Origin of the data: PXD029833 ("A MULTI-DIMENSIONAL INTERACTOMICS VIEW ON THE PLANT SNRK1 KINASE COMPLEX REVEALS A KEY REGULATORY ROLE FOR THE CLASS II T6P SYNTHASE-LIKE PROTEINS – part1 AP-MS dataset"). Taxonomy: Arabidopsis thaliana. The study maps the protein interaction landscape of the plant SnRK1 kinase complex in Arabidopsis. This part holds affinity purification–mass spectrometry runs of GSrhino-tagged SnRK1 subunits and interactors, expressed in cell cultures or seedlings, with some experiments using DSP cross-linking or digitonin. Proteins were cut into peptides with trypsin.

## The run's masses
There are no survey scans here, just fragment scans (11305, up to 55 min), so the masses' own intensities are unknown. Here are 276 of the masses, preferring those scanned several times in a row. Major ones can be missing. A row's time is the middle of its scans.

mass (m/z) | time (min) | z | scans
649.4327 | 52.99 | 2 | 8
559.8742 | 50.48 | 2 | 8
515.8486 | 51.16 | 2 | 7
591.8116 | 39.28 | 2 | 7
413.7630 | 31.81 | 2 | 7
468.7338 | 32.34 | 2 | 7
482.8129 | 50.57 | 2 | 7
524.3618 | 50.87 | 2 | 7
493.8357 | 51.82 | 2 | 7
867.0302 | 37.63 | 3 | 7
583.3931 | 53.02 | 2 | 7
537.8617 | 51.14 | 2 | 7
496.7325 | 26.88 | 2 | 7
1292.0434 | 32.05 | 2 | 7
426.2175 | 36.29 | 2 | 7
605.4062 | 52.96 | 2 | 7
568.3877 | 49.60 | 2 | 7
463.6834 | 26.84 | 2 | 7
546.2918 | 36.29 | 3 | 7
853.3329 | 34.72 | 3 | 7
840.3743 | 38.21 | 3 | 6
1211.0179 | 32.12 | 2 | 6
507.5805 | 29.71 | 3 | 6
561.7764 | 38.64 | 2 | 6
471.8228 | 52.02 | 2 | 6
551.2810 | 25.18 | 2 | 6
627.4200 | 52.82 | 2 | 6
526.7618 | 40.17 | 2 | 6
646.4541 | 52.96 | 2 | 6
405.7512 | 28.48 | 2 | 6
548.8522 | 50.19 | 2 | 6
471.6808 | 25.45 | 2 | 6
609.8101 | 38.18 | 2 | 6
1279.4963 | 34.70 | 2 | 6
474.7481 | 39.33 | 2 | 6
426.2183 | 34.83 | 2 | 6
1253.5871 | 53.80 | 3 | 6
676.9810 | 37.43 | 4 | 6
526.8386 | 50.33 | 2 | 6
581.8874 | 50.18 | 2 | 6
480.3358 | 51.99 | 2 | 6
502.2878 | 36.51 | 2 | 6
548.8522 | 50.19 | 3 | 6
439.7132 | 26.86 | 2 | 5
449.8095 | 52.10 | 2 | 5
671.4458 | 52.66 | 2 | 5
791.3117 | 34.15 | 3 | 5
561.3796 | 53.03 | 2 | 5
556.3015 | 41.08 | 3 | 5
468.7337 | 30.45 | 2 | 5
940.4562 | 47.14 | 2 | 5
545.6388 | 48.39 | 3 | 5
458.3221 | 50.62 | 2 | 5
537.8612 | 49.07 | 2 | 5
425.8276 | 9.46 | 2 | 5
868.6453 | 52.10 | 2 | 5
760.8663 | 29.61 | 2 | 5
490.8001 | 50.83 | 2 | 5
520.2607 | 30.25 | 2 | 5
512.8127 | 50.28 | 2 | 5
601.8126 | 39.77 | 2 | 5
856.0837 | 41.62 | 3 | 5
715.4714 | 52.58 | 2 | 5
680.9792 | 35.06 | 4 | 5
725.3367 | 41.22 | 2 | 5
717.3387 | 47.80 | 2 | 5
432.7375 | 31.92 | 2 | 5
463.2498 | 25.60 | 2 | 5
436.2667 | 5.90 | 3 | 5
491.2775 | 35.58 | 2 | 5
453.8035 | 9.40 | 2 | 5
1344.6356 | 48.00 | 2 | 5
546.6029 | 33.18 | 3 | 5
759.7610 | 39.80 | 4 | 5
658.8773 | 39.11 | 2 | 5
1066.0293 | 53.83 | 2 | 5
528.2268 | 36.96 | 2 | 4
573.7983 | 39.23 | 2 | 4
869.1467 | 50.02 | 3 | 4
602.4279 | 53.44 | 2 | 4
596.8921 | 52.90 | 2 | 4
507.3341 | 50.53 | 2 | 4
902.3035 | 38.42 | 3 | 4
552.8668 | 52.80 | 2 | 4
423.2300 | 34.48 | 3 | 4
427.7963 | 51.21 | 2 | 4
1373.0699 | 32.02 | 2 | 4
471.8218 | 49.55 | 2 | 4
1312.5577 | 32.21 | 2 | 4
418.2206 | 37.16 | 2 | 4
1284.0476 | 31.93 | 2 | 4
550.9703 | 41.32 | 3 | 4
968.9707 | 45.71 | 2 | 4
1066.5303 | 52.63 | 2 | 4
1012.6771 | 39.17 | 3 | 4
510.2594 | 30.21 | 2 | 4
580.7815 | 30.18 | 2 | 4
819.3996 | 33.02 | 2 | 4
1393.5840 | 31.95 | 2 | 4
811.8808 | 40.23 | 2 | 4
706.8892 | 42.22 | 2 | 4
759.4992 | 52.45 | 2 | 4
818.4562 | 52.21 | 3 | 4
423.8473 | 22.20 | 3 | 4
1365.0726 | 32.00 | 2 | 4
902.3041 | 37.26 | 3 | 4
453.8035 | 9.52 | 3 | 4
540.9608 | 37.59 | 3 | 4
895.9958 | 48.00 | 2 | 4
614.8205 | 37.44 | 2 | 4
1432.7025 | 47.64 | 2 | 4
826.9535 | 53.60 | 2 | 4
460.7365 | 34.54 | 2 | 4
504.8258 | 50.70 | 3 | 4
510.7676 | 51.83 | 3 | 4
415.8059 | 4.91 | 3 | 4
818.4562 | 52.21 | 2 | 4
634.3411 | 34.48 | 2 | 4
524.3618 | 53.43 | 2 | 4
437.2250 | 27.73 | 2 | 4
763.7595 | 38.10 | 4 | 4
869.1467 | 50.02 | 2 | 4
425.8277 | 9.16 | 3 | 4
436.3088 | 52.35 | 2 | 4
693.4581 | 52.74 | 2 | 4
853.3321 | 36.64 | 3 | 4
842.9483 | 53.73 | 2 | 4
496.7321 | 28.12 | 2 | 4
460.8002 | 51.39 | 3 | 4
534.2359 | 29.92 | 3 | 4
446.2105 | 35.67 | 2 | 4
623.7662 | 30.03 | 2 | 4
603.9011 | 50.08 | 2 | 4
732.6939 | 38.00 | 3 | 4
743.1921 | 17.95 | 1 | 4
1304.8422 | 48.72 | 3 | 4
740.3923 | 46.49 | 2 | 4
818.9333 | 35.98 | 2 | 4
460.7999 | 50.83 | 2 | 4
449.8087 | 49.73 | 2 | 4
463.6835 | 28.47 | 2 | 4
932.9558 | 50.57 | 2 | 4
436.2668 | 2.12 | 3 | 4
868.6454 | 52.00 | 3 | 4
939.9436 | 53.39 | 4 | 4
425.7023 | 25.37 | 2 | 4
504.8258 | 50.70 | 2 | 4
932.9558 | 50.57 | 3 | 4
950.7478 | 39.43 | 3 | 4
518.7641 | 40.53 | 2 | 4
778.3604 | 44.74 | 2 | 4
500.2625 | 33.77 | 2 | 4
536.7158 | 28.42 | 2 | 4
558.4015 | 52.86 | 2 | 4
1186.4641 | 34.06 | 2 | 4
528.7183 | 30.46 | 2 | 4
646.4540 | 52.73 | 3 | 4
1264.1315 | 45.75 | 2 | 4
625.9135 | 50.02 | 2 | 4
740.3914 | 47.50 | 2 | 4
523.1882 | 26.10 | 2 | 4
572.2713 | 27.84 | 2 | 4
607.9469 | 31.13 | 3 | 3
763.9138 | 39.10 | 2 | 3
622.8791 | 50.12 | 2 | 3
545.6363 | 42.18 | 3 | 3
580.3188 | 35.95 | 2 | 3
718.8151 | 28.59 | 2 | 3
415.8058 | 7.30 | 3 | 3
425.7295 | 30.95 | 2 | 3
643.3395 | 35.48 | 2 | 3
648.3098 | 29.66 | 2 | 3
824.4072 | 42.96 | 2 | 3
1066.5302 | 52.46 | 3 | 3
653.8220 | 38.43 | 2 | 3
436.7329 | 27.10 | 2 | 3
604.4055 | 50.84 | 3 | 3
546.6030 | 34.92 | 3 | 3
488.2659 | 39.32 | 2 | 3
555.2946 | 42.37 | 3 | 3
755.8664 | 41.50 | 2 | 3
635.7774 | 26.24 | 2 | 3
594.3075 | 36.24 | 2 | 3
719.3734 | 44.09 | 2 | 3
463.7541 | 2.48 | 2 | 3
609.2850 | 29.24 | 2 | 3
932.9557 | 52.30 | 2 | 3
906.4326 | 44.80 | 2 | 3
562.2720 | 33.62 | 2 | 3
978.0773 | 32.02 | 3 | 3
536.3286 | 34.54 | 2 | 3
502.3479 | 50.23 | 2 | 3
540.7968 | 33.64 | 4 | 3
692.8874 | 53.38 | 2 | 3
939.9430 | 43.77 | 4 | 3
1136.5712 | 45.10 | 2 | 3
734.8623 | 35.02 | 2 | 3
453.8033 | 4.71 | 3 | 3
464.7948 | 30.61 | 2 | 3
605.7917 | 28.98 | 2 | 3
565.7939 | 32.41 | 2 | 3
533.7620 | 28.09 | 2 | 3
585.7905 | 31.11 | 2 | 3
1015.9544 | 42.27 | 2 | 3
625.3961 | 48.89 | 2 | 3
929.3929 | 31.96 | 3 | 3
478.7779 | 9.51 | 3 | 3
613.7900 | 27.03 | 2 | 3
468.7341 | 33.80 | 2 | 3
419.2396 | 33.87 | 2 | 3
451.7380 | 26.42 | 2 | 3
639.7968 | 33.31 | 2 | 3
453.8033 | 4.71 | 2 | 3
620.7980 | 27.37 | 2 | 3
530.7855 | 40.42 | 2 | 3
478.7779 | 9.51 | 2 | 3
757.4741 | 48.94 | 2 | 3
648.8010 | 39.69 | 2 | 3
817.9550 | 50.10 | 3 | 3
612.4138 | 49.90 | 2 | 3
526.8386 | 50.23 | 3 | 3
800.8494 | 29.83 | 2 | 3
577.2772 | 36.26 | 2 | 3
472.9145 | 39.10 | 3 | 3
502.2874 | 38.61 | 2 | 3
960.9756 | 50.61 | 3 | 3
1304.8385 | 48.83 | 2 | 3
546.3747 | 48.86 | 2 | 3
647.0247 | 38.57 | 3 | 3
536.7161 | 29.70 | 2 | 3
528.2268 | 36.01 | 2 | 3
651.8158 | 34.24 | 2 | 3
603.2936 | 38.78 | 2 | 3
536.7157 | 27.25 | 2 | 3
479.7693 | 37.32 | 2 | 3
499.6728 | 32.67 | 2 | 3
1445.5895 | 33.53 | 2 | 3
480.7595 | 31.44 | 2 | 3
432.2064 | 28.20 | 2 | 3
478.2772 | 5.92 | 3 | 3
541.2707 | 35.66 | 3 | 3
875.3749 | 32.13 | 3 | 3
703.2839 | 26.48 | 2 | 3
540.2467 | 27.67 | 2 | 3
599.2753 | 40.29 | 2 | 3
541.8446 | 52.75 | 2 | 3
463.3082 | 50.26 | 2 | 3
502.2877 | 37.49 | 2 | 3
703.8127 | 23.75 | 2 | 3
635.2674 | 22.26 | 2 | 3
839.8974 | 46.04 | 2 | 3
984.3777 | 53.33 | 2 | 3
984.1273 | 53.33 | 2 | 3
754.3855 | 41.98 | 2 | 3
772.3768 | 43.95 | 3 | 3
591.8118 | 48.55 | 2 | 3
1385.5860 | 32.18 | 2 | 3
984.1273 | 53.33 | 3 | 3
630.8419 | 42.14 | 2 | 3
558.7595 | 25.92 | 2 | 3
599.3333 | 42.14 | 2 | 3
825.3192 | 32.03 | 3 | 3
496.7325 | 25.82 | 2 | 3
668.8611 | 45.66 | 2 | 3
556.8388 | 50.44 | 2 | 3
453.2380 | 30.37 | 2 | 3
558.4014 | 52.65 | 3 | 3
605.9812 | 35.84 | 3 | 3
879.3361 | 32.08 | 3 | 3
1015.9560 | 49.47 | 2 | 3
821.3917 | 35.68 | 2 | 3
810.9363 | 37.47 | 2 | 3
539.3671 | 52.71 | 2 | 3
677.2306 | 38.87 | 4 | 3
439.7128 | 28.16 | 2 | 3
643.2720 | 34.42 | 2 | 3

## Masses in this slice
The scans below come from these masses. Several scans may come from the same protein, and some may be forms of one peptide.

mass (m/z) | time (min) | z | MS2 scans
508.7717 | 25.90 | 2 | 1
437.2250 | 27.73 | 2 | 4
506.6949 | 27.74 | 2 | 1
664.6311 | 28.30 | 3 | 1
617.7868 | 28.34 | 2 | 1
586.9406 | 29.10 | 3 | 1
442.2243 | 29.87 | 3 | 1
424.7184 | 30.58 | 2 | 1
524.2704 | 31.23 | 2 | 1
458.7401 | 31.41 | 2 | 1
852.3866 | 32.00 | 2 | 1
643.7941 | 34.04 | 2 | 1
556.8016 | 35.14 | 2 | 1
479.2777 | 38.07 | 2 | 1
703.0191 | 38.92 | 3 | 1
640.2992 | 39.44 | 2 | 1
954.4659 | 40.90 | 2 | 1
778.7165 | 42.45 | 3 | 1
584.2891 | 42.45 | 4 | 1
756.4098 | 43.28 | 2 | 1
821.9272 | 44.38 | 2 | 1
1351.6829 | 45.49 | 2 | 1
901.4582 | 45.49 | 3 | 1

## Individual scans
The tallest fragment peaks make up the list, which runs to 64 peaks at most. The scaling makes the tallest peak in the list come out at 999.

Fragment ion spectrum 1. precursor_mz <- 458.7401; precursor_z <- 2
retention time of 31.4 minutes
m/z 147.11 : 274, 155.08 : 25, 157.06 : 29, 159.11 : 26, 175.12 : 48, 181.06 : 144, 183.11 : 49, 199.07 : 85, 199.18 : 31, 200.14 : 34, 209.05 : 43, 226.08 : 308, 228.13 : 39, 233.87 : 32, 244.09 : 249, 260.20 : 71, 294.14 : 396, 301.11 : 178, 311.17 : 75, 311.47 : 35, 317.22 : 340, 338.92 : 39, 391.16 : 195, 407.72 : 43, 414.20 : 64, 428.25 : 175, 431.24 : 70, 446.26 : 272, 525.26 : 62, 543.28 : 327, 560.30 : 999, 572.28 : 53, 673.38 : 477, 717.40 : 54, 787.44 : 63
Top hit: ENINEGLK
Certainty: 0.99
Not ruled out: none found
From: Vacuolar-sorting protein BRO1 (BRO1, F4HXZ1)
Explained peaks:
- 147.11: y(1)
- 200.14: NI-28 internal
- 226.08: b(2)-18
- 228.13: NI internal
- 244.09: b(2)
- 260.20: y(2)
- 301.11: NEG internal
- 317.22: y(3)
- 414.20: INEG internal
- 428.25: y(4)-18
- 446.26: y(4)
- 543.28: y(5)-17
- 560.30: y(5)
- 673.38: y(6)

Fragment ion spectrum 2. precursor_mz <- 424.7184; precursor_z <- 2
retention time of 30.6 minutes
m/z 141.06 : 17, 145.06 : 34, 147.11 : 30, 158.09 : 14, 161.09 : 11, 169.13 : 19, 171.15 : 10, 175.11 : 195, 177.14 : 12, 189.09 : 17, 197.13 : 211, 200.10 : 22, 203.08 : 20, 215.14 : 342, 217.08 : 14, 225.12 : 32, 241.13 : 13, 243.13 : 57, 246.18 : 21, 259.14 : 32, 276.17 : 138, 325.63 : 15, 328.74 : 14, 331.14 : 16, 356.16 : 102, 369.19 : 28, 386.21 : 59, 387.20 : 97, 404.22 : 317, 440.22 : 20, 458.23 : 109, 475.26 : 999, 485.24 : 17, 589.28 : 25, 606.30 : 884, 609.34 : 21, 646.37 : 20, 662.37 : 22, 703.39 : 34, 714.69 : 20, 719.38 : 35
Top hit: ELMAQTR
Certainty: 0.99
Not ruled out: none found
From: Protein OXIDATIVE STRESS 3 LIKE 6 (O3L6, Q945P6)
Explained peaks:
- 158.09: y(1)-17
- 200.10: AQ internal
- 203.08: MA internal
- 215.14: a(2)
- 225.12: b(2)-18
- 243.13: b(2)
- 259.14: y(2)-17
- 276.17: y(2)
- 331.14: MAQ internal
- 356.16: b(3)-18
- 386.21: y(3)-18
- 387.20: y(3)-17
- 404.22: y(3)
- 458.23: y(4)-17
- 475.26: y(4)
- 589.28: y(5)-17
- 606.30: y(5)
- 719.38: y(6)

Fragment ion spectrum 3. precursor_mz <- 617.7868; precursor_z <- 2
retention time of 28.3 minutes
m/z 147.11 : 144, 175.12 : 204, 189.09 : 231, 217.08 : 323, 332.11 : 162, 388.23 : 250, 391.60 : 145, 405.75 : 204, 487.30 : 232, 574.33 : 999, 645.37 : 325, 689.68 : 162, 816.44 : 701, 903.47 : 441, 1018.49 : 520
Top hit: SEDSGNASVAAAR
Certainty: 0.99
Not ruled out: none found
From: hypothetical protein (AT9943_LOCUS22208, A0A7G2FGY0)
Explained peaks:
- 175.12: y(1)
- 189.09: a(2)
- 217.08: b(2)
- 332.11: b(3)
- 388.23: y(4)
- 487.30: y(5)
- 574.33: y(6)
- 645.37: y(7)
- 816.44: y(9)
- 903.47: y(10)
- 1018.49: y(11)

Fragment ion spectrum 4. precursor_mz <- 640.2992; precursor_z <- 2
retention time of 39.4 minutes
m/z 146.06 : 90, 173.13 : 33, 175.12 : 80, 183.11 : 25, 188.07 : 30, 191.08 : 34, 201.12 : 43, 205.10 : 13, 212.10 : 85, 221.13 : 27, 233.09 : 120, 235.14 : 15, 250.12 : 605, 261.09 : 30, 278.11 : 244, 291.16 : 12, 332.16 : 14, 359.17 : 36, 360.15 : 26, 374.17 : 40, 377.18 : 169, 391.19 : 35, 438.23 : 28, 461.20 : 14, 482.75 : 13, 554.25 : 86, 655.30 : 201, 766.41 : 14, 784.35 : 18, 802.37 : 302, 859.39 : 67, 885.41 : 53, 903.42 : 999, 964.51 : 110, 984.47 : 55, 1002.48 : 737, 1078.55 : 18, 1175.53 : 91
Top hit: NYVTFTYSER
Certainty: 0.99
Not ruled out: none found
From: Vacuolar-sorting protein BRO1 (BRO1, F4HXZ1)
Explained peaks:
- 173.13: VT-28 internal
- 175.12: y(1)
- 183.11: VT-18 internal
- 201.12: VT internal
- 250.12: a(2)
- 261.09: b(2)-17
- 278.11: b(2)
- 359.17: b(3)-18
- 360.15: b(3)-17
- 374.17: y(3)-17
- 377.18: b(3)
- 391.19: y(3)
- 461.20: b(4)-17
- 554.25: y(4)
- 655.30: y(5)
- 784.35: y(6)-18
- 802.37: y(6)
- 885.41: y(7)-18
- 903.42: y(7)
- 984.47: y(8)-18
- 1002.48: y(8)

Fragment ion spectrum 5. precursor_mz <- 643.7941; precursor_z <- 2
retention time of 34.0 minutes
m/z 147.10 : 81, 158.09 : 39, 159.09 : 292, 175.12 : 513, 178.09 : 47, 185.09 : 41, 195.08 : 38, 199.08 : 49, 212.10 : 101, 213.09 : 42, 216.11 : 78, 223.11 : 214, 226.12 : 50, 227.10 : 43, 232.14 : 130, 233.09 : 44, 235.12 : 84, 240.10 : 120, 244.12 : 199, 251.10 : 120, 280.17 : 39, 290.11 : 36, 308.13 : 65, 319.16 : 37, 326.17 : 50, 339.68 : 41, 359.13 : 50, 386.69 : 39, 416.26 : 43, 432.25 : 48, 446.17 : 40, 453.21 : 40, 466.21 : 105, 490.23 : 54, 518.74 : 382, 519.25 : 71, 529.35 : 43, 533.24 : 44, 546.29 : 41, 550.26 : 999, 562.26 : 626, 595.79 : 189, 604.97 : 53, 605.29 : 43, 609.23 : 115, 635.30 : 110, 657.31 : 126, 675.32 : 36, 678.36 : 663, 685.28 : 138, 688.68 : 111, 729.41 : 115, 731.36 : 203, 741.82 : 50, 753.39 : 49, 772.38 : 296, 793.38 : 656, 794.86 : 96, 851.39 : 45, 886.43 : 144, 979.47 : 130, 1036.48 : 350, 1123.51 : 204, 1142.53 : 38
Top hit: YSGWDKPYDR
Certainty: 0.99
Not ruled out: none found
From: hypothetical protein (AT9943_LOCUS14297, A0A7G2EW36)
Explained peaks:
- 158.09: y(1)-17
- 159.09: imm W
- 175.12: y(1)
- 223.11: a(2)
- 233.09: b(2)-18
- 251.10: b(2)
- 290.11: b(3)-18
- 339.68: y(5)(2+)
- 359.13: GWD internal
- 446.17: SGWD internal
- 453.21: y(3)
- 490.23: y(7)(2+)
- 518.74: y(8)(2+)
- 533.24: y(4)-17
- 550.26: y(4)
- 562.26: y(9)(2+)
- 609.23: b(5)
- 678.36: y(5)
- 793.38: y(6)
- 979.47: y(7)
- 1036.48: y(8)
- 1123.51: y(9)

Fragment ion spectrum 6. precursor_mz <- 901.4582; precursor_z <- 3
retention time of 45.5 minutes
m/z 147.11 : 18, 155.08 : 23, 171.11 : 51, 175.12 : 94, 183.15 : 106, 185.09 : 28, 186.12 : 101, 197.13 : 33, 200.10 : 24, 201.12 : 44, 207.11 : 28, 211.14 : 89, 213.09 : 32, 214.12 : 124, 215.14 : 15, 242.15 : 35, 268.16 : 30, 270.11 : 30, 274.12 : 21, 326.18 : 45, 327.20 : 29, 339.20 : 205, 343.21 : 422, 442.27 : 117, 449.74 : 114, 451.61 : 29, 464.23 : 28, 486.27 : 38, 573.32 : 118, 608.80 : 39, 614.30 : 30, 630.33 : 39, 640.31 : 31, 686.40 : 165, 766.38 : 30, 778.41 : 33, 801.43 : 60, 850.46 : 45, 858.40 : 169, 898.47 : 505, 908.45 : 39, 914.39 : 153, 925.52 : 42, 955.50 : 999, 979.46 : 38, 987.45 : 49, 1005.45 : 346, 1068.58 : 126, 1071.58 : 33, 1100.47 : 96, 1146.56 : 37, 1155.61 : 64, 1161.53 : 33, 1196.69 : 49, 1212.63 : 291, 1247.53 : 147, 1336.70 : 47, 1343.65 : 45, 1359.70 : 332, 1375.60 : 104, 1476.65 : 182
Top hit: VAASGDASQAFPLQFGSLGPDLMVPAR
Certainty: 0.99
Not ruled out: none found
From: Eukaryotic translation initiation factor 4G (EIF4G, Q76E23)
Explained peaks:
- 155.08: GP internal
- 171.11: b(2)
- 175.12: y(1)
- 183.15: PL-28 internal
- 185.09: PD-28 internal
- 197.13: VP internal
- 200.10: QA internal
- 201.12: SL internal
- 211.14: PL internal
- 213.09: PD internal
- 242.15: b(3)
- 268.16: LGP internal
- 270.11: GPD internal
- 326.18: y(3)-17
- 339.20: PLQ internal
- 343.21: y(3)
- 442.27: y(4)
- 449.74: y(8)(2+)
- 486.27: FPLQ internal
- 573.32: y(5)
- 686.40: y(6)
- 801.43: y(7)
- 858.40: b(10)
- 898.47: y(8)
- 955.50: y(9)
- 987.45: b(11)-18
- 1005.45: b(11)
- 1068.58: y(10)
- 1155.61: y(11)
- 1212.63: y(12)
- 1343.65: b(14)
- 1359.70: y(13)

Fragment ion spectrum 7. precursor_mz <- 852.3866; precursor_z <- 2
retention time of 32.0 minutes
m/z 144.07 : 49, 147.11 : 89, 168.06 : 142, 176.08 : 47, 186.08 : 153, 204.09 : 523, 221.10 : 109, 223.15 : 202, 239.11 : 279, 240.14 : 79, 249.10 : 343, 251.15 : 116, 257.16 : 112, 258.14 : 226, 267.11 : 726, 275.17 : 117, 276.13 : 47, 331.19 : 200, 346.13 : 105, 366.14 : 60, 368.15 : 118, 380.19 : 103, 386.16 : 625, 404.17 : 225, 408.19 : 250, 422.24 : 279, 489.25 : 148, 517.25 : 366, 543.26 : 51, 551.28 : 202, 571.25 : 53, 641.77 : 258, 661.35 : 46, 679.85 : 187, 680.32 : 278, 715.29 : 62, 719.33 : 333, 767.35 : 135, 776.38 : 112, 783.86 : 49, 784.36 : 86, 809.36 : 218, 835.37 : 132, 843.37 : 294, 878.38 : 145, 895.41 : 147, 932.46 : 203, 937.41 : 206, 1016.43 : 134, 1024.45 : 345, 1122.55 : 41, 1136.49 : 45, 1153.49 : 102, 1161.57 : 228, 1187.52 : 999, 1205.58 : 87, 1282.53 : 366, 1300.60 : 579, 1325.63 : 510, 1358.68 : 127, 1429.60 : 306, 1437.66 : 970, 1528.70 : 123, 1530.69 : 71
Top hit: HEHIYEQSEEFQK
Certainty: 0.99
Not ruled out: none found
From: Chaperone DnaJ-domain superfamily protein (At5g22080, Q9C580)
Explained peaks:
- 147.11: y(1)
- 223.15: HI-28 internal
- 239.11: a(2)
- 249.10: b(2)-18
- 251.15: HI internal
- 257.16: y(2)-18
- 258.14: y(2)-17
- 267.11: b(2)
- 275.17: y(2)
- 276.13: FQ internal
- 346.13: SEE internal
- 380.19: EHI internal
- 386.16: b(3)-18
- 404.17: b(3)
- 422.24: y(3)
- 489.25: a(4)
- 517.25: b(4)
- 543.26: EHIY internal
- 551.28: y(4)
- 641.77: b(10)(2+)
- 680.32: b(5)
- 715.29: b(11)(2+)
- 719.33: y(11)(2+)
- 767.35: y(6)
- 783.86: y(12)(2+)
- 809.36: b(6)
- 843.37: parent-18(2+)
- 878.38: y(7)-17
- 895.41: y(7)
- 937.41: b(7)
- 1024.45: b(8)
- 1153.49: b(9)
- 1187.52: y(9)
- 1282.53: b(10)
- 1300.60: y(10)
- 1429.60: b(11)
- 1437.66: y(11)
Probably mixed in: ADGNSVTQGVDTTQPSK (2+), giving y(3) 331.19, y(6) 661.35, y(7) 776.38, y(9) 932.46, y(11) 1161.57

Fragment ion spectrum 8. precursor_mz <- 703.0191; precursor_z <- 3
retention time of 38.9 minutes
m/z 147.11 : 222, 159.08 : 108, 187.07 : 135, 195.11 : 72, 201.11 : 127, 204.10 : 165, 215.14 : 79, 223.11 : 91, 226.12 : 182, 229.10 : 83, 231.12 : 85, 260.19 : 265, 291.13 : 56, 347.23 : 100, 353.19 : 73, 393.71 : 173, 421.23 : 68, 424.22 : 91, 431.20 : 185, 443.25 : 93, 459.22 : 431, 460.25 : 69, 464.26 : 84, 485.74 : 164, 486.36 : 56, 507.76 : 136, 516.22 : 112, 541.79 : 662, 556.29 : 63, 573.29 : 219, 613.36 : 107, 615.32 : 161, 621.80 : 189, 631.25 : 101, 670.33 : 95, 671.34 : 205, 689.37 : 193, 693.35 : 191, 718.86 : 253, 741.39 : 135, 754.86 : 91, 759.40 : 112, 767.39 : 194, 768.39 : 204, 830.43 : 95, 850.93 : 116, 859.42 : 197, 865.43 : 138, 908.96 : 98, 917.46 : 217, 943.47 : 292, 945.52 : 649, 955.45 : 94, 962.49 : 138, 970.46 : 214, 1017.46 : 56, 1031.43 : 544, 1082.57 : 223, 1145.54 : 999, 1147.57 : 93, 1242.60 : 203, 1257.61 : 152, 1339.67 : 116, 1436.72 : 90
Top hit: KHPTPQPMPMPPPPPSVSAN
Certainty: 0.99
Not ruled out: none found
From: ESP1 (AXX17_At1g68120, A0A178W8Y4)
Explained peaks:
- 159.08: SA internal
- 187.07: y(2)-17
- 204.10: y(2)
- 226.12: PQ internal
- 229.10: PM internal
- 291.13: y(3)
- 393.71: b(7)(2+)
- 424.22: PTPQ internal
- 459.22: y(5)-18
- 464.26: b(4)
- 507.76: b(9)(2+)
- 621.80: b(11)(2+)
- 670.33: b(12)(2+)
- 671.34: y(7)
- 689.37: b(6)
- 718.86: b(13)(2+)
- 767.39: b(14)(2+)
- 768.39: y(8)
- 850.93: b(16)-17(2+)
- 859.42: b(16)(2+)
- 865.43: y(9)
- 908.96: b(17)(2+)
- 917.46: b(8)
- 943.47: b(18)-18(2+)
- 962.49: y(10)
- 1145.54: b(10)
- 1242.60: b(11)
- 1339.67: b(12)
- 1436.72: b(13)

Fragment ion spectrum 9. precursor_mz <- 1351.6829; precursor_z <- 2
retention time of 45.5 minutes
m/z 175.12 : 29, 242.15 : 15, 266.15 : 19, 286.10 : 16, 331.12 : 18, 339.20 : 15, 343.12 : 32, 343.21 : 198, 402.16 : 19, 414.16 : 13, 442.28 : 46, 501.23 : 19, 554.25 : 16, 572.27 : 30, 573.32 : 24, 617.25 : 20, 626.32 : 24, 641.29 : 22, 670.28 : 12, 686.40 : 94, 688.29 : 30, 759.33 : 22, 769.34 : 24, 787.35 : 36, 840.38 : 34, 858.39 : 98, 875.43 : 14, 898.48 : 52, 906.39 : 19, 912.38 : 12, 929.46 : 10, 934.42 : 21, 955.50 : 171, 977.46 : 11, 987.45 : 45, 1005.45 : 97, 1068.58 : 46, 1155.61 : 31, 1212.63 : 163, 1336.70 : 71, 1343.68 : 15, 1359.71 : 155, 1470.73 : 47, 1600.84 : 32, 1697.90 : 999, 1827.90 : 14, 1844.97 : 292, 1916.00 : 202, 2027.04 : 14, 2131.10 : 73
The same neutral mass as scan 6, at another charge and at about the same time. Shared peaks include scan 6's y(5), y(6), y(8), y(9), y(10), y(11), y(12) and y(13).
Top hit: VAASGDASQAFPLQFGSLGPDLMVPAR
Certainty: 0.99
Not ruled out: none found
From: Eukaryotic translation initiation factor 4G (EIF4G, Q76E23)
Explained peaks:
- 175.12: y(1)
- 242.15: b(3)
- 331.12: ASGD internal
- 339.20: PLQ internal
- 343.21: y(3)
- 402.16: DASQ internal
- 442.28: y(4)
- 501.23: b(6)
- 554.25: b(7)-18
- 572.27: b(7)
- 573.32: y(5)
- 641.29: b(8)-18
- 686.40: y(6)
- 769.34: b(9)-18
- 787.35: b(9)
- 840.38: b(10)-18
- 858.39: b(10)
- 898.48: y(8)
- 955.50: y(9)
- 977.46: a(11)
- 987.45: b(11)-18
- 1005.45: b(11)
- 1068.58: y(10)
- 1155.61: y(11)
- 1212.63: y(12)
- 1359.71: y(13)
- 1470.73: y(14)-17
- 1600.84: y(15)
- 1697.90: y(16)
- 1844.97: y(17)
- 1916.00: y(18)
- 2027.04: y(19)-17
- 2131.10: y(20)

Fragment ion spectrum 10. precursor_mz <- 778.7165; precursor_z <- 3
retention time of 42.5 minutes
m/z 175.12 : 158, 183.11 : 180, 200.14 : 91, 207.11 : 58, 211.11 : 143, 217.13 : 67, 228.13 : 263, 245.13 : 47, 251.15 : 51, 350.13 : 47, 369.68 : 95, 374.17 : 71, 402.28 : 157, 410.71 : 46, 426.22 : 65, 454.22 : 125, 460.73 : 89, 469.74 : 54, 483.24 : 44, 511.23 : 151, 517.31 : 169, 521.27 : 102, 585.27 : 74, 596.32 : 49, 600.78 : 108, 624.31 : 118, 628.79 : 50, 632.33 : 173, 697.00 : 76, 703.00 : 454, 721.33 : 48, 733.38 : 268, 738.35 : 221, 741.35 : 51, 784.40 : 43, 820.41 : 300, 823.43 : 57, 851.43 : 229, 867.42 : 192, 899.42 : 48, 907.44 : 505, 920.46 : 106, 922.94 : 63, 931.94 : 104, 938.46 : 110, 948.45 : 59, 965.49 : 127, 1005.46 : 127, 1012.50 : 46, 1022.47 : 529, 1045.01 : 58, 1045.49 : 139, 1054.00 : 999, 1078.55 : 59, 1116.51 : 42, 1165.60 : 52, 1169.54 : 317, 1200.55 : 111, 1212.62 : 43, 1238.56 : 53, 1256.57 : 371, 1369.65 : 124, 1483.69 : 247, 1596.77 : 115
Top hit: LNPFEHLNLSFDSSTDDVKR
Certainty: 0.99
Not ruled out: none found
From: Chaperone DnaJ-domain superfamily protein (At5g22080, Q9C580)
Explained peaks:
- 175.12: y(1)
- 200.14: a(2)
- 211.11: b(2)-17
- 217.13: PF-28 internal
- 228.13: b(2)
- 245.13: PF internal
- 251.15: HL internal
- 350.13: SFD internal
- 369.68: b(6)(2+)
- 374.17: PFE internal
- 402.28: y(3)
- 410.71: y(7)(2+)
- 426.22: b(7)(2+)
- 454.22: y(8)(2+)
- 511.23: PFEH internal
- 517.31: y(4)
- 585.27: y(10)(2+)
- 624.31: PFEHL internal
- 628.79: y(11)(2+)
- 632.33: y(5)
- 703.00: y(18)(3+)
- 721.33: b(6)-17
- 733.38: y(6)
- 738.35: b(6)
- 820.41: y(7)
- 851.43: b(7)
- 867.42: y(15)(2+)
- 907.44: y(8)
- 922.94: y(16)-18(2+)
- 931.94: y(16)(2+)
- 948.45: b(8)-17
- 1022.47: y(9)
- 1045.01: y(18)-18(2+)
- 1045.49: y(18)-17(2+)
- 1054.00: y(18)(2+)
- 1165.60: b(10)
- 1169.54: y(10)
- 1238.56: y(11)-18
- 1256.57: y(11)
- 1369.65: y(12)
- 1483.69: y(13)
- 1596.77: y(14)

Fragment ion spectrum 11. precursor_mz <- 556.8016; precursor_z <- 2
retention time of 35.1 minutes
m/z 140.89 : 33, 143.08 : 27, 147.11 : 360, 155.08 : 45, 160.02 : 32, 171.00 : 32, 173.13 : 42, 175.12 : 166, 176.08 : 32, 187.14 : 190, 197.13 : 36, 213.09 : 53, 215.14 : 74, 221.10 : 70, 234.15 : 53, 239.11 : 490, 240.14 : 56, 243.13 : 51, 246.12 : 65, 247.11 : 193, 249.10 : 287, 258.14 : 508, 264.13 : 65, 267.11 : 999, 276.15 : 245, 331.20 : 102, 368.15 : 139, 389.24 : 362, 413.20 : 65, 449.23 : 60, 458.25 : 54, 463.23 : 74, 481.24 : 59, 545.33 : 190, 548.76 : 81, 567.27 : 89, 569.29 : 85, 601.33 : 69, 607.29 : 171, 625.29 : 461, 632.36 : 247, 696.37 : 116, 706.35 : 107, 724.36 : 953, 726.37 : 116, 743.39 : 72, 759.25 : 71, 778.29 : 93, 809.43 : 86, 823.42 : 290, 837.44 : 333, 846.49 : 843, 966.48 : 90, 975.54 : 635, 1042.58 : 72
Top hit: HETLSGVLEK
Certainty: 0.99
Not ruled out: none found
From: Eukaryotic translation initiation factor 4G (EIF4G, Q76E23)
Explained peaks:
- 147.11: y(1)
- 187.14: TL-28 internal
- 197.13: TL-18 internal
- 215.14: TL internal
- 239.11: a(2)
- 243.13: LE internal
- 249.10: b(2)-18
- 258.14: y(2)-18
- 267.11: b(2)
- 276.15: y(2)
- 368.15: b(3)
- 389.24: y(3)
- 463.23: b(4)-18
- 481.24: b(4)
- 545.33: y(5)
- 607.29: b(6)-18
- 625.29: b(6)
- 632.36: y(6)
- 696.37: a(7)
- 706.35: b(7)-18
- 724.36: b(7)
- 837.44: b(8)
- 846.49: y(8)
- 966.48: b(9)
- 975.54: y(9)

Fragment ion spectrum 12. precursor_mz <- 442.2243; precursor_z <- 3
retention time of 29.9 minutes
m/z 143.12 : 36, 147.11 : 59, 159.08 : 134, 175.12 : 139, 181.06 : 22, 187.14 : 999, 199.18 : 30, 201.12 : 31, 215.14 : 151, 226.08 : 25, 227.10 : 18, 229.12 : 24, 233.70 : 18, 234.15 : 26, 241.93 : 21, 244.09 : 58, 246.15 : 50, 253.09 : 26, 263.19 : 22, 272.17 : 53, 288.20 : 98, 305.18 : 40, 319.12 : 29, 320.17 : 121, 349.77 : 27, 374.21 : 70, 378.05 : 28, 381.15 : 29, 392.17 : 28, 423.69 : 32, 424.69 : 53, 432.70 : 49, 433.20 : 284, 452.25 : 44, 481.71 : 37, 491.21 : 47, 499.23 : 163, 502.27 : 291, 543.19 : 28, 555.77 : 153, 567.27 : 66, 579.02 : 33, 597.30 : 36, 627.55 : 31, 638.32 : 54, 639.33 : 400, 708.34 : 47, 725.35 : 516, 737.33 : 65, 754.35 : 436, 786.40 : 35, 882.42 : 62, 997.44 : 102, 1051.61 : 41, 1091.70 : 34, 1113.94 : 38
Top hit: TLIDQN[Deamidated]HQQAR
Certainty: 0.99
Not ruled out: none found
From: ESP1 (AXX17_At1g68120, A0A178W8Y4)
Explained peaks:
- 175.12: y(1)
- 187.14: a(2)
- 201.12: ID-28 internal
- 215.14: b(2)
- 229.12: ID internal
- 244.09: DQ internal
- 246.15: y(2)
- 253.09: N[Deamidated]H internal
- 320.17: y(5)(2+)
- 374.21: y(3)
- 381.15: QN[Deamidated]H internal
- 433.20: y(7)-17(2+)
- 499.23: y(8)(2+)
- 502.27: y(4)
- 555.77: y(9)(2+)
- 639.33: y(5)
- 737.33: y(6)-17
- 754.35: y(6)
- 882.42: y(7)
- 997.44: y(8)

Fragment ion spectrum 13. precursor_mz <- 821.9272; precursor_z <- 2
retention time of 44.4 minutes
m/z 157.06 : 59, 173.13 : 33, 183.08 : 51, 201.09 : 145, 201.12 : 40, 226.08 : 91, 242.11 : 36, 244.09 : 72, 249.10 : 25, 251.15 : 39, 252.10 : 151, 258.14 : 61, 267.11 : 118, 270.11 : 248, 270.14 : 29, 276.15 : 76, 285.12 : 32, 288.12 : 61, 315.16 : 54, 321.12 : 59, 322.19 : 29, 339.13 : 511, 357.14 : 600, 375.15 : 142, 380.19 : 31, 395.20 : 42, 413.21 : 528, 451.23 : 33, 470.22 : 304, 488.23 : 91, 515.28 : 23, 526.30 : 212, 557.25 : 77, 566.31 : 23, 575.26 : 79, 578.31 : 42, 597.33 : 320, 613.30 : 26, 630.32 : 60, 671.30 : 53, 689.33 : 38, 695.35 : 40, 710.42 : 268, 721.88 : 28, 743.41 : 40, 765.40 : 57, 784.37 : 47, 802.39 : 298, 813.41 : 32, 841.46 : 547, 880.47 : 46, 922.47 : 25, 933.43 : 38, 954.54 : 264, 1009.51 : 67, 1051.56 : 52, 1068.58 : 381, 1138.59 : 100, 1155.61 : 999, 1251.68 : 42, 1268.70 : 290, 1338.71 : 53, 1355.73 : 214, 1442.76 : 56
Top hit: [Acetyl]-ASSSLSNLMLAIHEK
Certainty: 0.99
Not ruled out: none found
From: Vacuolar-sorting protein BRO1 (BRO1, F4HXZ1)
Explained peaks:
- 173.13: SL-28 internal
- 183.08: b(2)-18
- 201.09: b(2)
- 201.12: SL internal
- 249.10: HE-18 internal
- 251.15: IH internal
- 258.14: y(2)-18
- 267.11: HE internal
- 270.11: b(3)-18
- 276.15: y(2)
- 288.12: b(3)
- 315.16: LSN internal
- 322.19: AIH internal
- 357.14: b(4)-18
- 375.15: b(4)
- 380.19: IHE internal
- 395.20: y(3)-18
- 413.21: y(3)
- 451.23: AIHE internal
- 470.22: b(5)-18
- 488.23: b(5)
- 526.30: y(4)
- 557.25: b(6)-18
- 575.26: b(6)
- 578.31: y(10)(2+)
- 597.33: y(5)
- 671.30: b(7)-18
- 710.42: y(6)
- 721.88: y(13)(2+)
- 765.40: y(14)(2+)
- 784.37: b(8)-18
- 802.39: b(8)
- 813.41: parent-17(2+)
- 841.46: y(7)
- 933.43: b(9)
- 954.54: y(8)
- 1051.56: y(9)-17
- 1068.58: y(9)
- 1138.59: y(10)-17
- 1155.61: y(10)
- 1251.68: y(11)-17
- 1268.70: y(11)
- 1338.71: y(12)-17
- 1355.73: y(12)
- 1442.76: y(13)

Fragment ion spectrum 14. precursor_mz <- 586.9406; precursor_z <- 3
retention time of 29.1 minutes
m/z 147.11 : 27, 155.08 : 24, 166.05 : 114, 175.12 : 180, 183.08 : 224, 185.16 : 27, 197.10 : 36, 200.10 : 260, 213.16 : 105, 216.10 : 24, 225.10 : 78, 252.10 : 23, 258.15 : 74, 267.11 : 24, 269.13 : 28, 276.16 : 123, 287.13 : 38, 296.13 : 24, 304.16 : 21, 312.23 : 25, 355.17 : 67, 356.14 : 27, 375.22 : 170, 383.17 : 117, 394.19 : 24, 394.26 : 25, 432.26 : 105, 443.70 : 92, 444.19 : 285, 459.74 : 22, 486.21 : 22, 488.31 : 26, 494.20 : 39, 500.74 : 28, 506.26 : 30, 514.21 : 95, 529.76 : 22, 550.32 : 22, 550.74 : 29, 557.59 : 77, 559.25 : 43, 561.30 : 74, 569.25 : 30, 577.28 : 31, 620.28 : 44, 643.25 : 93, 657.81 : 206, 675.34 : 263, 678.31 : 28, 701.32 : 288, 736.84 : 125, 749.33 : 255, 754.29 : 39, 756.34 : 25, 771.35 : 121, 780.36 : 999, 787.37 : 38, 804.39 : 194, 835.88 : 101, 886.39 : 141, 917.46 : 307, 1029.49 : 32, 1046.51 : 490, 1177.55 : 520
Top hit: AQSASHMELENEKER
Certainty: 0.99
Not ruled out: none found
From: Eukaryotic translation initiation factor 3 subunit A (TIF3A1, Q9LD55)
Explained peaks:
- 175.12: y(1)
- 183.08: b(2)-17
- 197.10: SH-28 internal
- 200.10: b(2)
- 216.10: QS internal
- 225.10: SH internal
- 258.15: EK internal
- 269.13: b(3)-18
- 287.13: b(3)
- 296.13: ASH internal
- 304.16: y(2)
- 356.14: SHM internal
- 383.17: SASH internal
- 394.19: y(6)-17(2+)
- 432.26: y(3)
- 561.30: y(4)
- 657.81: y(10)(2+)
- 675.34: y(5)
- 701.32: y(11)(2+)
- 736.84: y(12)(2+)
- 771.35: y(13)-18(2+)
- 780.36: y(13)(2+)
- 804.39: y(6)
- 835.88: y(14)-17(2+)
- 917.46: y(7)
- 1029.49: y(8)-17
- 1046.51: y(8)
- 1177.55: y(9)

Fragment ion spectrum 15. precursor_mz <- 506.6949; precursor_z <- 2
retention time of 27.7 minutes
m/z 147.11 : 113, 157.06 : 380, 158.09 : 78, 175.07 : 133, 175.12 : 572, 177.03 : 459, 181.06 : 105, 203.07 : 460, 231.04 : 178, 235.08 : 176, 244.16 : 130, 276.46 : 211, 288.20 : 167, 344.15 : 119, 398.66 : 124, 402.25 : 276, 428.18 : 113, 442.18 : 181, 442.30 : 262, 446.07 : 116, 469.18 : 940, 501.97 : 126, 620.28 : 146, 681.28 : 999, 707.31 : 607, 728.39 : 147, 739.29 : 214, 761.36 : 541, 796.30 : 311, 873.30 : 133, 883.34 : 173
Top hit: unassigned

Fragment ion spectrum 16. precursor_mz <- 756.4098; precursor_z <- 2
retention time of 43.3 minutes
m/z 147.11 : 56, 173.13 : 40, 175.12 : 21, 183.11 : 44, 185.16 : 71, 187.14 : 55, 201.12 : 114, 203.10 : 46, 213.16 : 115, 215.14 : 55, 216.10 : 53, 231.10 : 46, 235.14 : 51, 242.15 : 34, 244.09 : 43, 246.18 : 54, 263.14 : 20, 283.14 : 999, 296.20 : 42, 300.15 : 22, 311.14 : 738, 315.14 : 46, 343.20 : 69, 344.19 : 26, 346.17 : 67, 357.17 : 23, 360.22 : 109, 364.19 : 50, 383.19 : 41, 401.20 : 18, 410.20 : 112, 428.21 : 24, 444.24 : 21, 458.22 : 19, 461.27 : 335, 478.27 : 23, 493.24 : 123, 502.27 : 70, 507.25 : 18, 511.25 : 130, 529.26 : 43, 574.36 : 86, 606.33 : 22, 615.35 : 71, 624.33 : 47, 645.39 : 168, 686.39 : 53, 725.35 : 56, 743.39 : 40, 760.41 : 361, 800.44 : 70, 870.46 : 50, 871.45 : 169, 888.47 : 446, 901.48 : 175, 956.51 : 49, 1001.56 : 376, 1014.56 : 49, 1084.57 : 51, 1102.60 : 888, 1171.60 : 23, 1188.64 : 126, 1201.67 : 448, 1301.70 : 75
Top hit: FYVTLQDAITNVK
Certainty: 0.99
Not ruled out: none found
From: Vacuolar-sorting protein BRO1 (BRO1, F4HXZ1)
Explained peaks:
- 147.11: y(1)
- 173.13: VT-28 internal
- 187.14: TL-28 internal
- 201.12: VT internal
- 215.14: TL internal
- 216.10: TN internal
- 235.14: YV-28 internal
- 242.15: LQ internal
- 244.09: QD internal
- 246.18: y(2)
- 263.14: YV internal
- 283.14: a(2)
- 300.15: DAI internal
- 311.14: b(2)
- 343.20: y(3)-17
- 346.17: YVT-18 internal
- 357.17: LQD internal
- 360.22: y(3)
- 364.19: YVT internal
- 401.20: DAIT internal
- 410.20: b(3)
- 428.21: LQDA internal
- 444.24: y(4)-17
- 458.22: TLQD internal
- 461.27: y(4)
- 493.24: b(4)-18
- 511.25: b(4)
- 574.36: y(5)
- 606.33: b(5)-18
- 624.33: b(5)
- 645.39: y(6)
- 743.39: y(7)-17
- 760.41: y(7)
- 870.46: y(8)-18
- 871.45: y(8)-17
- 888.47: y(8)
- 1001.56: y(9)
- 1102.60: y(10)
- 1201.67: y(11)

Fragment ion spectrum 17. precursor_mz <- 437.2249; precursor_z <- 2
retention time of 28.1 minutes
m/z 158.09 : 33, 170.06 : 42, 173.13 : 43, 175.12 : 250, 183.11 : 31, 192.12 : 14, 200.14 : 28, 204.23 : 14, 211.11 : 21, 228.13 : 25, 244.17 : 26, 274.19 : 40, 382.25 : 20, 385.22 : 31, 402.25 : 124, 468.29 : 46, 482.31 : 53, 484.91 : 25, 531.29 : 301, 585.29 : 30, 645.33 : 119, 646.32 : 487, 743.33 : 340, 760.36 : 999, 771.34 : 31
Top hit: VQDEINR
Certainty: 0.90
Not ruled out: none found
From: Cytochrome P450 (C24_LOCUS3309, A0A5S9WLK5)
Explained peaks:
- 158.09: y(1)-17
- 175.12: y(1)
- 200.14: a(2)
- 211.11: b(2)-17
- 228.13: b(2)
- 385.22: y(3)-17
- 402.25: y(3)
- 531.29: y(4)
- 585.29: b(5)
- 646.32: y(5)

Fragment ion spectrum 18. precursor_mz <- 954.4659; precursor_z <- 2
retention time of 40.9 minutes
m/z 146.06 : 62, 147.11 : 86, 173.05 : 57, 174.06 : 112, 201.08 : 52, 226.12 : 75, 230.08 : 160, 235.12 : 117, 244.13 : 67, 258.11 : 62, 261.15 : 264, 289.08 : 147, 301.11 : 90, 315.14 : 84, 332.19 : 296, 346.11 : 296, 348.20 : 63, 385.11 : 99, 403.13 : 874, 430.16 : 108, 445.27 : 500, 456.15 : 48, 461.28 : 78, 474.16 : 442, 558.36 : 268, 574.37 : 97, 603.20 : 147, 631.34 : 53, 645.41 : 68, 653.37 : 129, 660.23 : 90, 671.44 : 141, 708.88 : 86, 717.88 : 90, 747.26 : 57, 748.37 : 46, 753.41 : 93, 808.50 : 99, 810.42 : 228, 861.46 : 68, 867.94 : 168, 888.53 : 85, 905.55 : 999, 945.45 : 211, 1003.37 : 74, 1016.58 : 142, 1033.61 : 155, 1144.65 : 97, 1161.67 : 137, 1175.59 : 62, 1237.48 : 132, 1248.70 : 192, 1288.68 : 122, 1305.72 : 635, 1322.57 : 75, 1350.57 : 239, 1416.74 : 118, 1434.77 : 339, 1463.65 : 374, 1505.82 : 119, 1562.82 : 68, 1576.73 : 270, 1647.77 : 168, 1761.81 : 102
Top hit: [Acetyl]-MDGGAEGSQQPHLILANK
Certainty: 0.99
Not ruled out: none found
From: 26S proteasome non-ATPase regulatory subunit 6 homolog (RPN7, Q93Y35)
Explained peaks:
- 146.06: a(1)
- 147.11: y(1)
- 173.05: DG internal
- 174.06: b(1)
- 201.08: AE internal
- 226.12: QP internal
- 230.08: DGG internal
- 235.12: PH internal
- 244.13: y(2)-17
- 258.11: GAE internal
- 261.15: y(2)
- 289.08: b(2)
- 301.11: DGGA internal
- 332.19: y(3)
- 346.11: b(3)
- 348.20: PHL internal
- 385.11: b(4)-18
- 403.13: b(4)
- 445.27: y(4)
- 456.15: b(5)-18
- 461.28: PHLI internal
- 474.16: b(5)
- 558.36: y(5)
- 574.37: PHLIL internal
- 603.20: b(6)
- 645.41: PHLILA internal
- 653.37: y(12)(2+)
- 660.23: b(7)
- 671.44: y(6)
- 708.88: y(13)-18(2+)
- 717.88: y(13)(2+)
- 747.26: b(8)
- 753.41: y(14)(2+)
- 808.50: y(7)
- 810.42: y(16)(2+)
- 867.94: y(17)(2+)
- 888.53: y(8)-17
- 905.55: y(8)
- 945.45: parent-18(2+)
- 1003.37: b(10)
- 1016.58: y(9)-17
- 1033.61: y(9)
- 1144.65: y(10)-17
- 1161.67: y(10)
- 1237.48: b(12)
- 1248.70: y(11)
- 1288.68: y(12)-17
- 1305.72: y(12)
- 1322.57: a(13)
- 1350.57: b(13)
- 1416.74: y(13)-18
- 1434.77: y(13)
- 1463.65: b(14)
- 1562.82: y(15)
- 1576.73: b(15)
- 1647.77: b(16)
- 1761.81: b(17)

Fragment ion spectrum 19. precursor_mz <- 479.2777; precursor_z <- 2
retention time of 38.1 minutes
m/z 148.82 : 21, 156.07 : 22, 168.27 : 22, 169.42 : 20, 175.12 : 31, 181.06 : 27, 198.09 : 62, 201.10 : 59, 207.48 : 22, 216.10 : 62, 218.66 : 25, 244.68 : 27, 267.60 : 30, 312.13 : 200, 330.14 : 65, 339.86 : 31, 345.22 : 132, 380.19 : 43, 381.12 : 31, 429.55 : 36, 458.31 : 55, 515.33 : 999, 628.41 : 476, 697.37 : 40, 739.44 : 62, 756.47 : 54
Top hit: GGSQIGIGLR
Certainty: 0.99
Not ruled out: none found
From: Protein OXIDATIVE STRESS 3 LIKE 6 (O3L6, Q945P6)
Explained peaks:
- 175.12: y(1)
- 198.09: SQ-18 internal
- 216.10: SQ internal
- 312.13: b(4)-18
- 330.14: b(4)
- 345.22: y(3)
- 458.31: y(4)
- 515.33: y(5)
- 628.41: y(6)
- 739.44: y(7)-17
- 756.47: y(7)

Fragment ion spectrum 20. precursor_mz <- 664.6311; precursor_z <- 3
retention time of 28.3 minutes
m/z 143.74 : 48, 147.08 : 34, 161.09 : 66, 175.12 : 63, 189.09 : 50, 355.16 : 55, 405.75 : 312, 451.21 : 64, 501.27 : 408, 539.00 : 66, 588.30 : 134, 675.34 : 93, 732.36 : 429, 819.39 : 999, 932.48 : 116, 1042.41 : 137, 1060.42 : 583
Top hit: STEGSSHASSEISGSSPQEK
Certainty: 0.90
Not ruled out: none found
From: Eukaryotic translation initiation factor 4G (EIF4G, Q76E23)
Explained peaks:
- 161.09: a(2)
- 189.09: b(2)
- 355.16: PQE internal
- 501.27: y(4)
- 588.30: y(5)
- 675.34: y(6)
- 732.36: y(7)
- 819.39: y(8)
- 932.48: y(9)
- 1042.41: b(11)-18
- 1060.42: b(11)

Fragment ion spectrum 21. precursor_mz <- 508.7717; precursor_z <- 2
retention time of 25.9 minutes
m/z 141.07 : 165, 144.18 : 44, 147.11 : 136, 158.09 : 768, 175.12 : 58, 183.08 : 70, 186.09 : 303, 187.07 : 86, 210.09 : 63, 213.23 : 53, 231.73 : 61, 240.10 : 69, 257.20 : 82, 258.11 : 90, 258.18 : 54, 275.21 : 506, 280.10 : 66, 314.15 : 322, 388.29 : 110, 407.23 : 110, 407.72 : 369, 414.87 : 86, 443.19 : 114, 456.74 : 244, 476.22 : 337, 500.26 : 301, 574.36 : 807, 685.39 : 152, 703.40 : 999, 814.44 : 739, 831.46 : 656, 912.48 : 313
Top hit: NAQEGEIKK
Certainty: 0.99
Not ruled out: none found
From: Chaperone protein dnaJ GFA2, mitochondrial (GFA2, Q8GWW8)
Explained peaks:
- 147.11: y(1)
- 158.09: a(2)
- 186.09: b(2)
- 187.07: EG internal
- 240.10: QE-18 internal
- 257.20: y(2)-18
- 258.11: QE internal
- 258.18: y(2)-17
- 275.21: y(2)
- 314.15: b(3)
- 388.29: y(3)
- 407.23: y(7)-18(2+)
- 407.72: y(7)-17(2+)
- 443.19: b(4)
- 500.26: parent-17(2+)
- 574.36: y(5)
- 685.39: y(6)-18
- 703.40: y(6)
- 814.44: y(7)-17
- 831.46: y(7)

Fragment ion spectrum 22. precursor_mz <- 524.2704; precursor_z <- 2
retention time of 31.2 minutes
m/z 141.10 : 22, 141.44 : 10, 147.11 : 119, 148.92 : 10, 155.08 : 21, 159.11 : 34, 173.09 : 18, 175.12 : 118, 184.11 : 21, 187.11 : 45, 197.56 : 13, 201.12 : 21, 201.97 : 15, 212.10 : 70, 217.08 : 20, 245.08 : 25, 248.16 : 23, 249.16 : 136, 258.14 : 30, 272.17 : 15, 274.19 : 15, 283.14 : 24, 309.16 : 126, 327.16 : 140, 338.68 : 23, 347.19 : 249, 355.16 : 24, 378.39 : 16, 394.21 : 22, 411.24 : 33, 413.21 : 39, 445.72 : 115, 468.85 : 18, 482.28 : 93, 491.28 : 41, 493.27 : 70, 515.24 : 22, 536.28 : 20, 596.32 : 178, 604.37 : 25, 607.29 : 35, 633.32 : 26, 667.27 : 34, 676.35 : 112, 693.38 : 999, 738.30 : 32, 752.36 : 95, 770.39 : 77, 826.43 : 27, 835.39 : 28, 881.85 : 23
Top hit: [Gln->pyro-Glu]-QGSVPNAHVR
Certainty: 0.99
Not ruled out: none found
From: Putative DEAD-box ATP-dependent RNA helicase 29 (RH29, O49289)
Explained peaks:
- 175.12: y(1)
- 184.11: PN-28 internal
- 212.10: PN internal
- 274.19: y(2)
- 283.14: PNA internal
- 327.16: a(4)
- 338.68: y(6)-17(2+)
- 347.19: y(6)(2+)
- 355.16: b(4)
- 394.21: y(3)-17
- 411.24: y(3)
- 482.28: y(4)
- 596.32: y(5)
- 676.35: y(6)-17
- 693.38: y(6)

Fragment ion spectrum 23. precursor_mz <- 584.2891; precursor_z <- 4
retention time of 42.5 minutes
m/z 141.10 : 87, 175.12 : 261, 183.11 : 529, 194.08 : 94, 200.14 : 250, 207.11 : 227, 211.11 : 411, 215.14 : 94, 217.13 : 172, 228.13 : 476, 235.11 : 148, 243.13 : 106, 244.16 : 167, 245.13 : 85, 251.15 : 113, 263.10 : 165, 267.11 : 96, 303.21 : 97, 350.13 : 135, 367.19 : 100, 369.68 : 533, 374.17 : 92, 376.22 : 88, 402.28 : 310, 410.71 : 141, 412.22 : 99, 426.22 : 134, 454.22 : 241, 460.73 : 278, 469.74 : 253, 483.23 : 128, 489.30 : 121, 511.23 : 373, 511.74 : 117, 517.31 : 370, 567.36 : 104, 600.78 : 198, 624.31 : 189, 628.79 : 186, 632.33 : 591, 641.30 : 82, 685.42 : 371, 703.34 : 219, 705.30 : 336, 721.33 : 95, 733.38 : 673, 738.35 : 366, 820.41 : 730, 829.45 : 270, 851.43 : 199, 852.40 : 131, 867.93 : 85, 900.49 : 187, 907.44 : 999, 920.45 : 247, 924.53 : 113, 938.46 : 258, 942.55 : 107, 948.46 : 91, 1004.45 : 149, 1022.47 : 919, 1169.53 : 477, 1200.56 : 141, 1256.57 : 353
The same neutral mass as scan 10, in a different charge state and at about the same time. Recurring here: that scan's y(7), y(7)(2+), y(8), y(8)(2+), y(9), y(10), y(11) and y(11)(2+).
Top hit: LNPFEHLNLSFDSSTDDVKR
Certainty: 0.99
Not ruled out: none found
From: Chaperone DnaJ-domain superfamily protein (At5g22080, Q9C580)
Explained peaks:
- 175.12: y(1)
- 200.14: a(2)
- 207.11: SF-28 internal
- 211.11: b(2)-17
- 217.13: PF-28 internal
- 228.13: b(2)
- 235.11: SF internal
- 245.13: PF internal
- 251.15: HL internal
- 263.10: FD internal
- 267.11: EH internal
- 303.21: y(2)
- 350.13: SFD internal
- 367.19: y(6)(2+)
- 369.68: b(6)(2+)
- 374.17: PFE internal
- 402.28: y(3)
- 410.71: y(7)(2+)
- 426.22: b(7)(2+)
- 454.22: y(8)(2+)
- 511.23: PFEH internal
- 511.74: y(9)(2+)
- 517.31: y(4)
- 624.31: PFEHL internal
- 628.79: y(11)(2+)
- 632.33: y(5)
- 721.33: b(6)-17
- 733.38: y(6)
- 738.35: b(6)
- 820.41: y(7)
- 851.43: b(7)
- 907.44: y(8)
- 948.46: b(8)-17
- 1004.45: y(9)-18
- 1022.47: y(9)
- 1169.53: y(10)
- 1256.57: y(11)

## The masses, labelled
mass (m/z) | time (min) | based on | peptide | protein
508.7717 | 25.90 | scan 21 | NAQEGEIKK | GFA2
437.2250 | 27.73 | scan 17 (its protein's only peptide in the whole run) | VQDEINR | Cytochrome P450 (A0A5S9WLK5) (rests on one peptide)
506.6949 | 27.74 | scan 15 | unassigned | -
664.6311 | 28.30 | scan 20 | STEGSSHASSEISGSSPQEK | EIF4G
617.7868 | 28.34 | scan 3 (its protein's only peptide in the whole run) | SEDSGNASVAAAR | hypothetical protein (A0A7G2FGY0) (rests on one peptide)
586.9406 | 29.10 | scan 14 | AQSASHMELENEKER | TIF3A1
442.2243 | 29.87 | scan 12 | TLIDQN[Deamidated]HQQAR | ESP1 (A0A178W8Y4)
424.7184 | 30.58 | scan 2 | ELMAQTR | O3L6
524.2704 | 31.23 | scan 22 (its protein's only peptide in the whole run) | [Gln->pyro-Glu]-QGSVPNAHVR | RH29 (rests on one peptide)
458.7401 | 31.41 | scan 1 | ENINEGLK | BRO1
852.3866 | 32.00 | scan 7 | HEHIYEQSEEFQK | Chaperone DnaJ-domain superfamily protein (Q9C580)
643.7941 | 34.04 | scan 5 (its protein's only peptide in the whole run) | YSGWDKPYDR | hypothetical protein (A0A7G2EW36) (rests on one peptide)
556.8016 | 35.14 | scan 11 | HETLSGVLEK | EIF4G
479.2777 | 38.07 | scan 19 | GGSQIGIGLR | O3L6
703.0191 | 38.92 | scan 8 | KHPTPQPMPMPPPPPSVSAN | ESP1 (A0A178W8Y4)
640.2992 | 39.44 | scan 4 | NYVTFTYSER | BRO1
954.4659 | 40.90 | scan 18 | [Acetyl]-MDGGAEGSQQPHLILANK | RPN7
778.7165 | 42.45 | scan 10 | LNPFEHLNLSFDSSTDDVKR | Chaperone DnaJ-domain superfamily protein (Q9C580)
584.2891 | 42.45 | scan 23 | LNPFEHLNLSFDSSTDDVKR | Chaperone DnaJ-domain superfamily protein (Q9C580)
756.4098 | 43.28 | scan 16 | FYVTLQDAITNVK | BRO1
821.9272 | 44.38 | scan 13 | [Acetyl]-ASSSLSNLMLAIHEK | BRO1
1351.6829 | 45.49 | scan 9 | VAASGDASQAFPLQFGSLGPDLMVPAR | EIF4G
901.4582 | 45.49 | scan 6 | VAASGDASQAFPLQFGSLGPDLMVPAR | EIF4G

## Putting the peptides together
- Scans 1, 4, 13 and 16: 4 peptides of Vacuolar-sorting protein BRO1 (BRO1, F4HXZ1). These scans cover residues 2-16, 29-38 and 677-697 of its 846 residues.
- Scans 2 and 19: 2 peptides of Protein OXIDATIVE STRESS 3 LIKE 6 (O3L6, Q945P6). These scans cover residues 43-52 and 217-223 of its 245 residues.
- Scans 6, 9, 11 and 20: 3 peptides of Eukaryotic translation initiation factor 4G (EIF4G, Q76E23). These scans cover residues 151-177, 697-716 and 740-749 of its 1727 residues.
- Scans 7, 10 and 23: 2 peptides of Chaperone DnaJ-domain superfamily protein (At5g22080, Q9C580). These scans cover residues 37-56 and 134-146 of its 246 residues.
- Scans 8 and 12: 2 peptides of ESP1 (AXX17_At1g68120, A0A178W8Y4). These scans cover residues 33-43 and 124-143 of its 388 residues.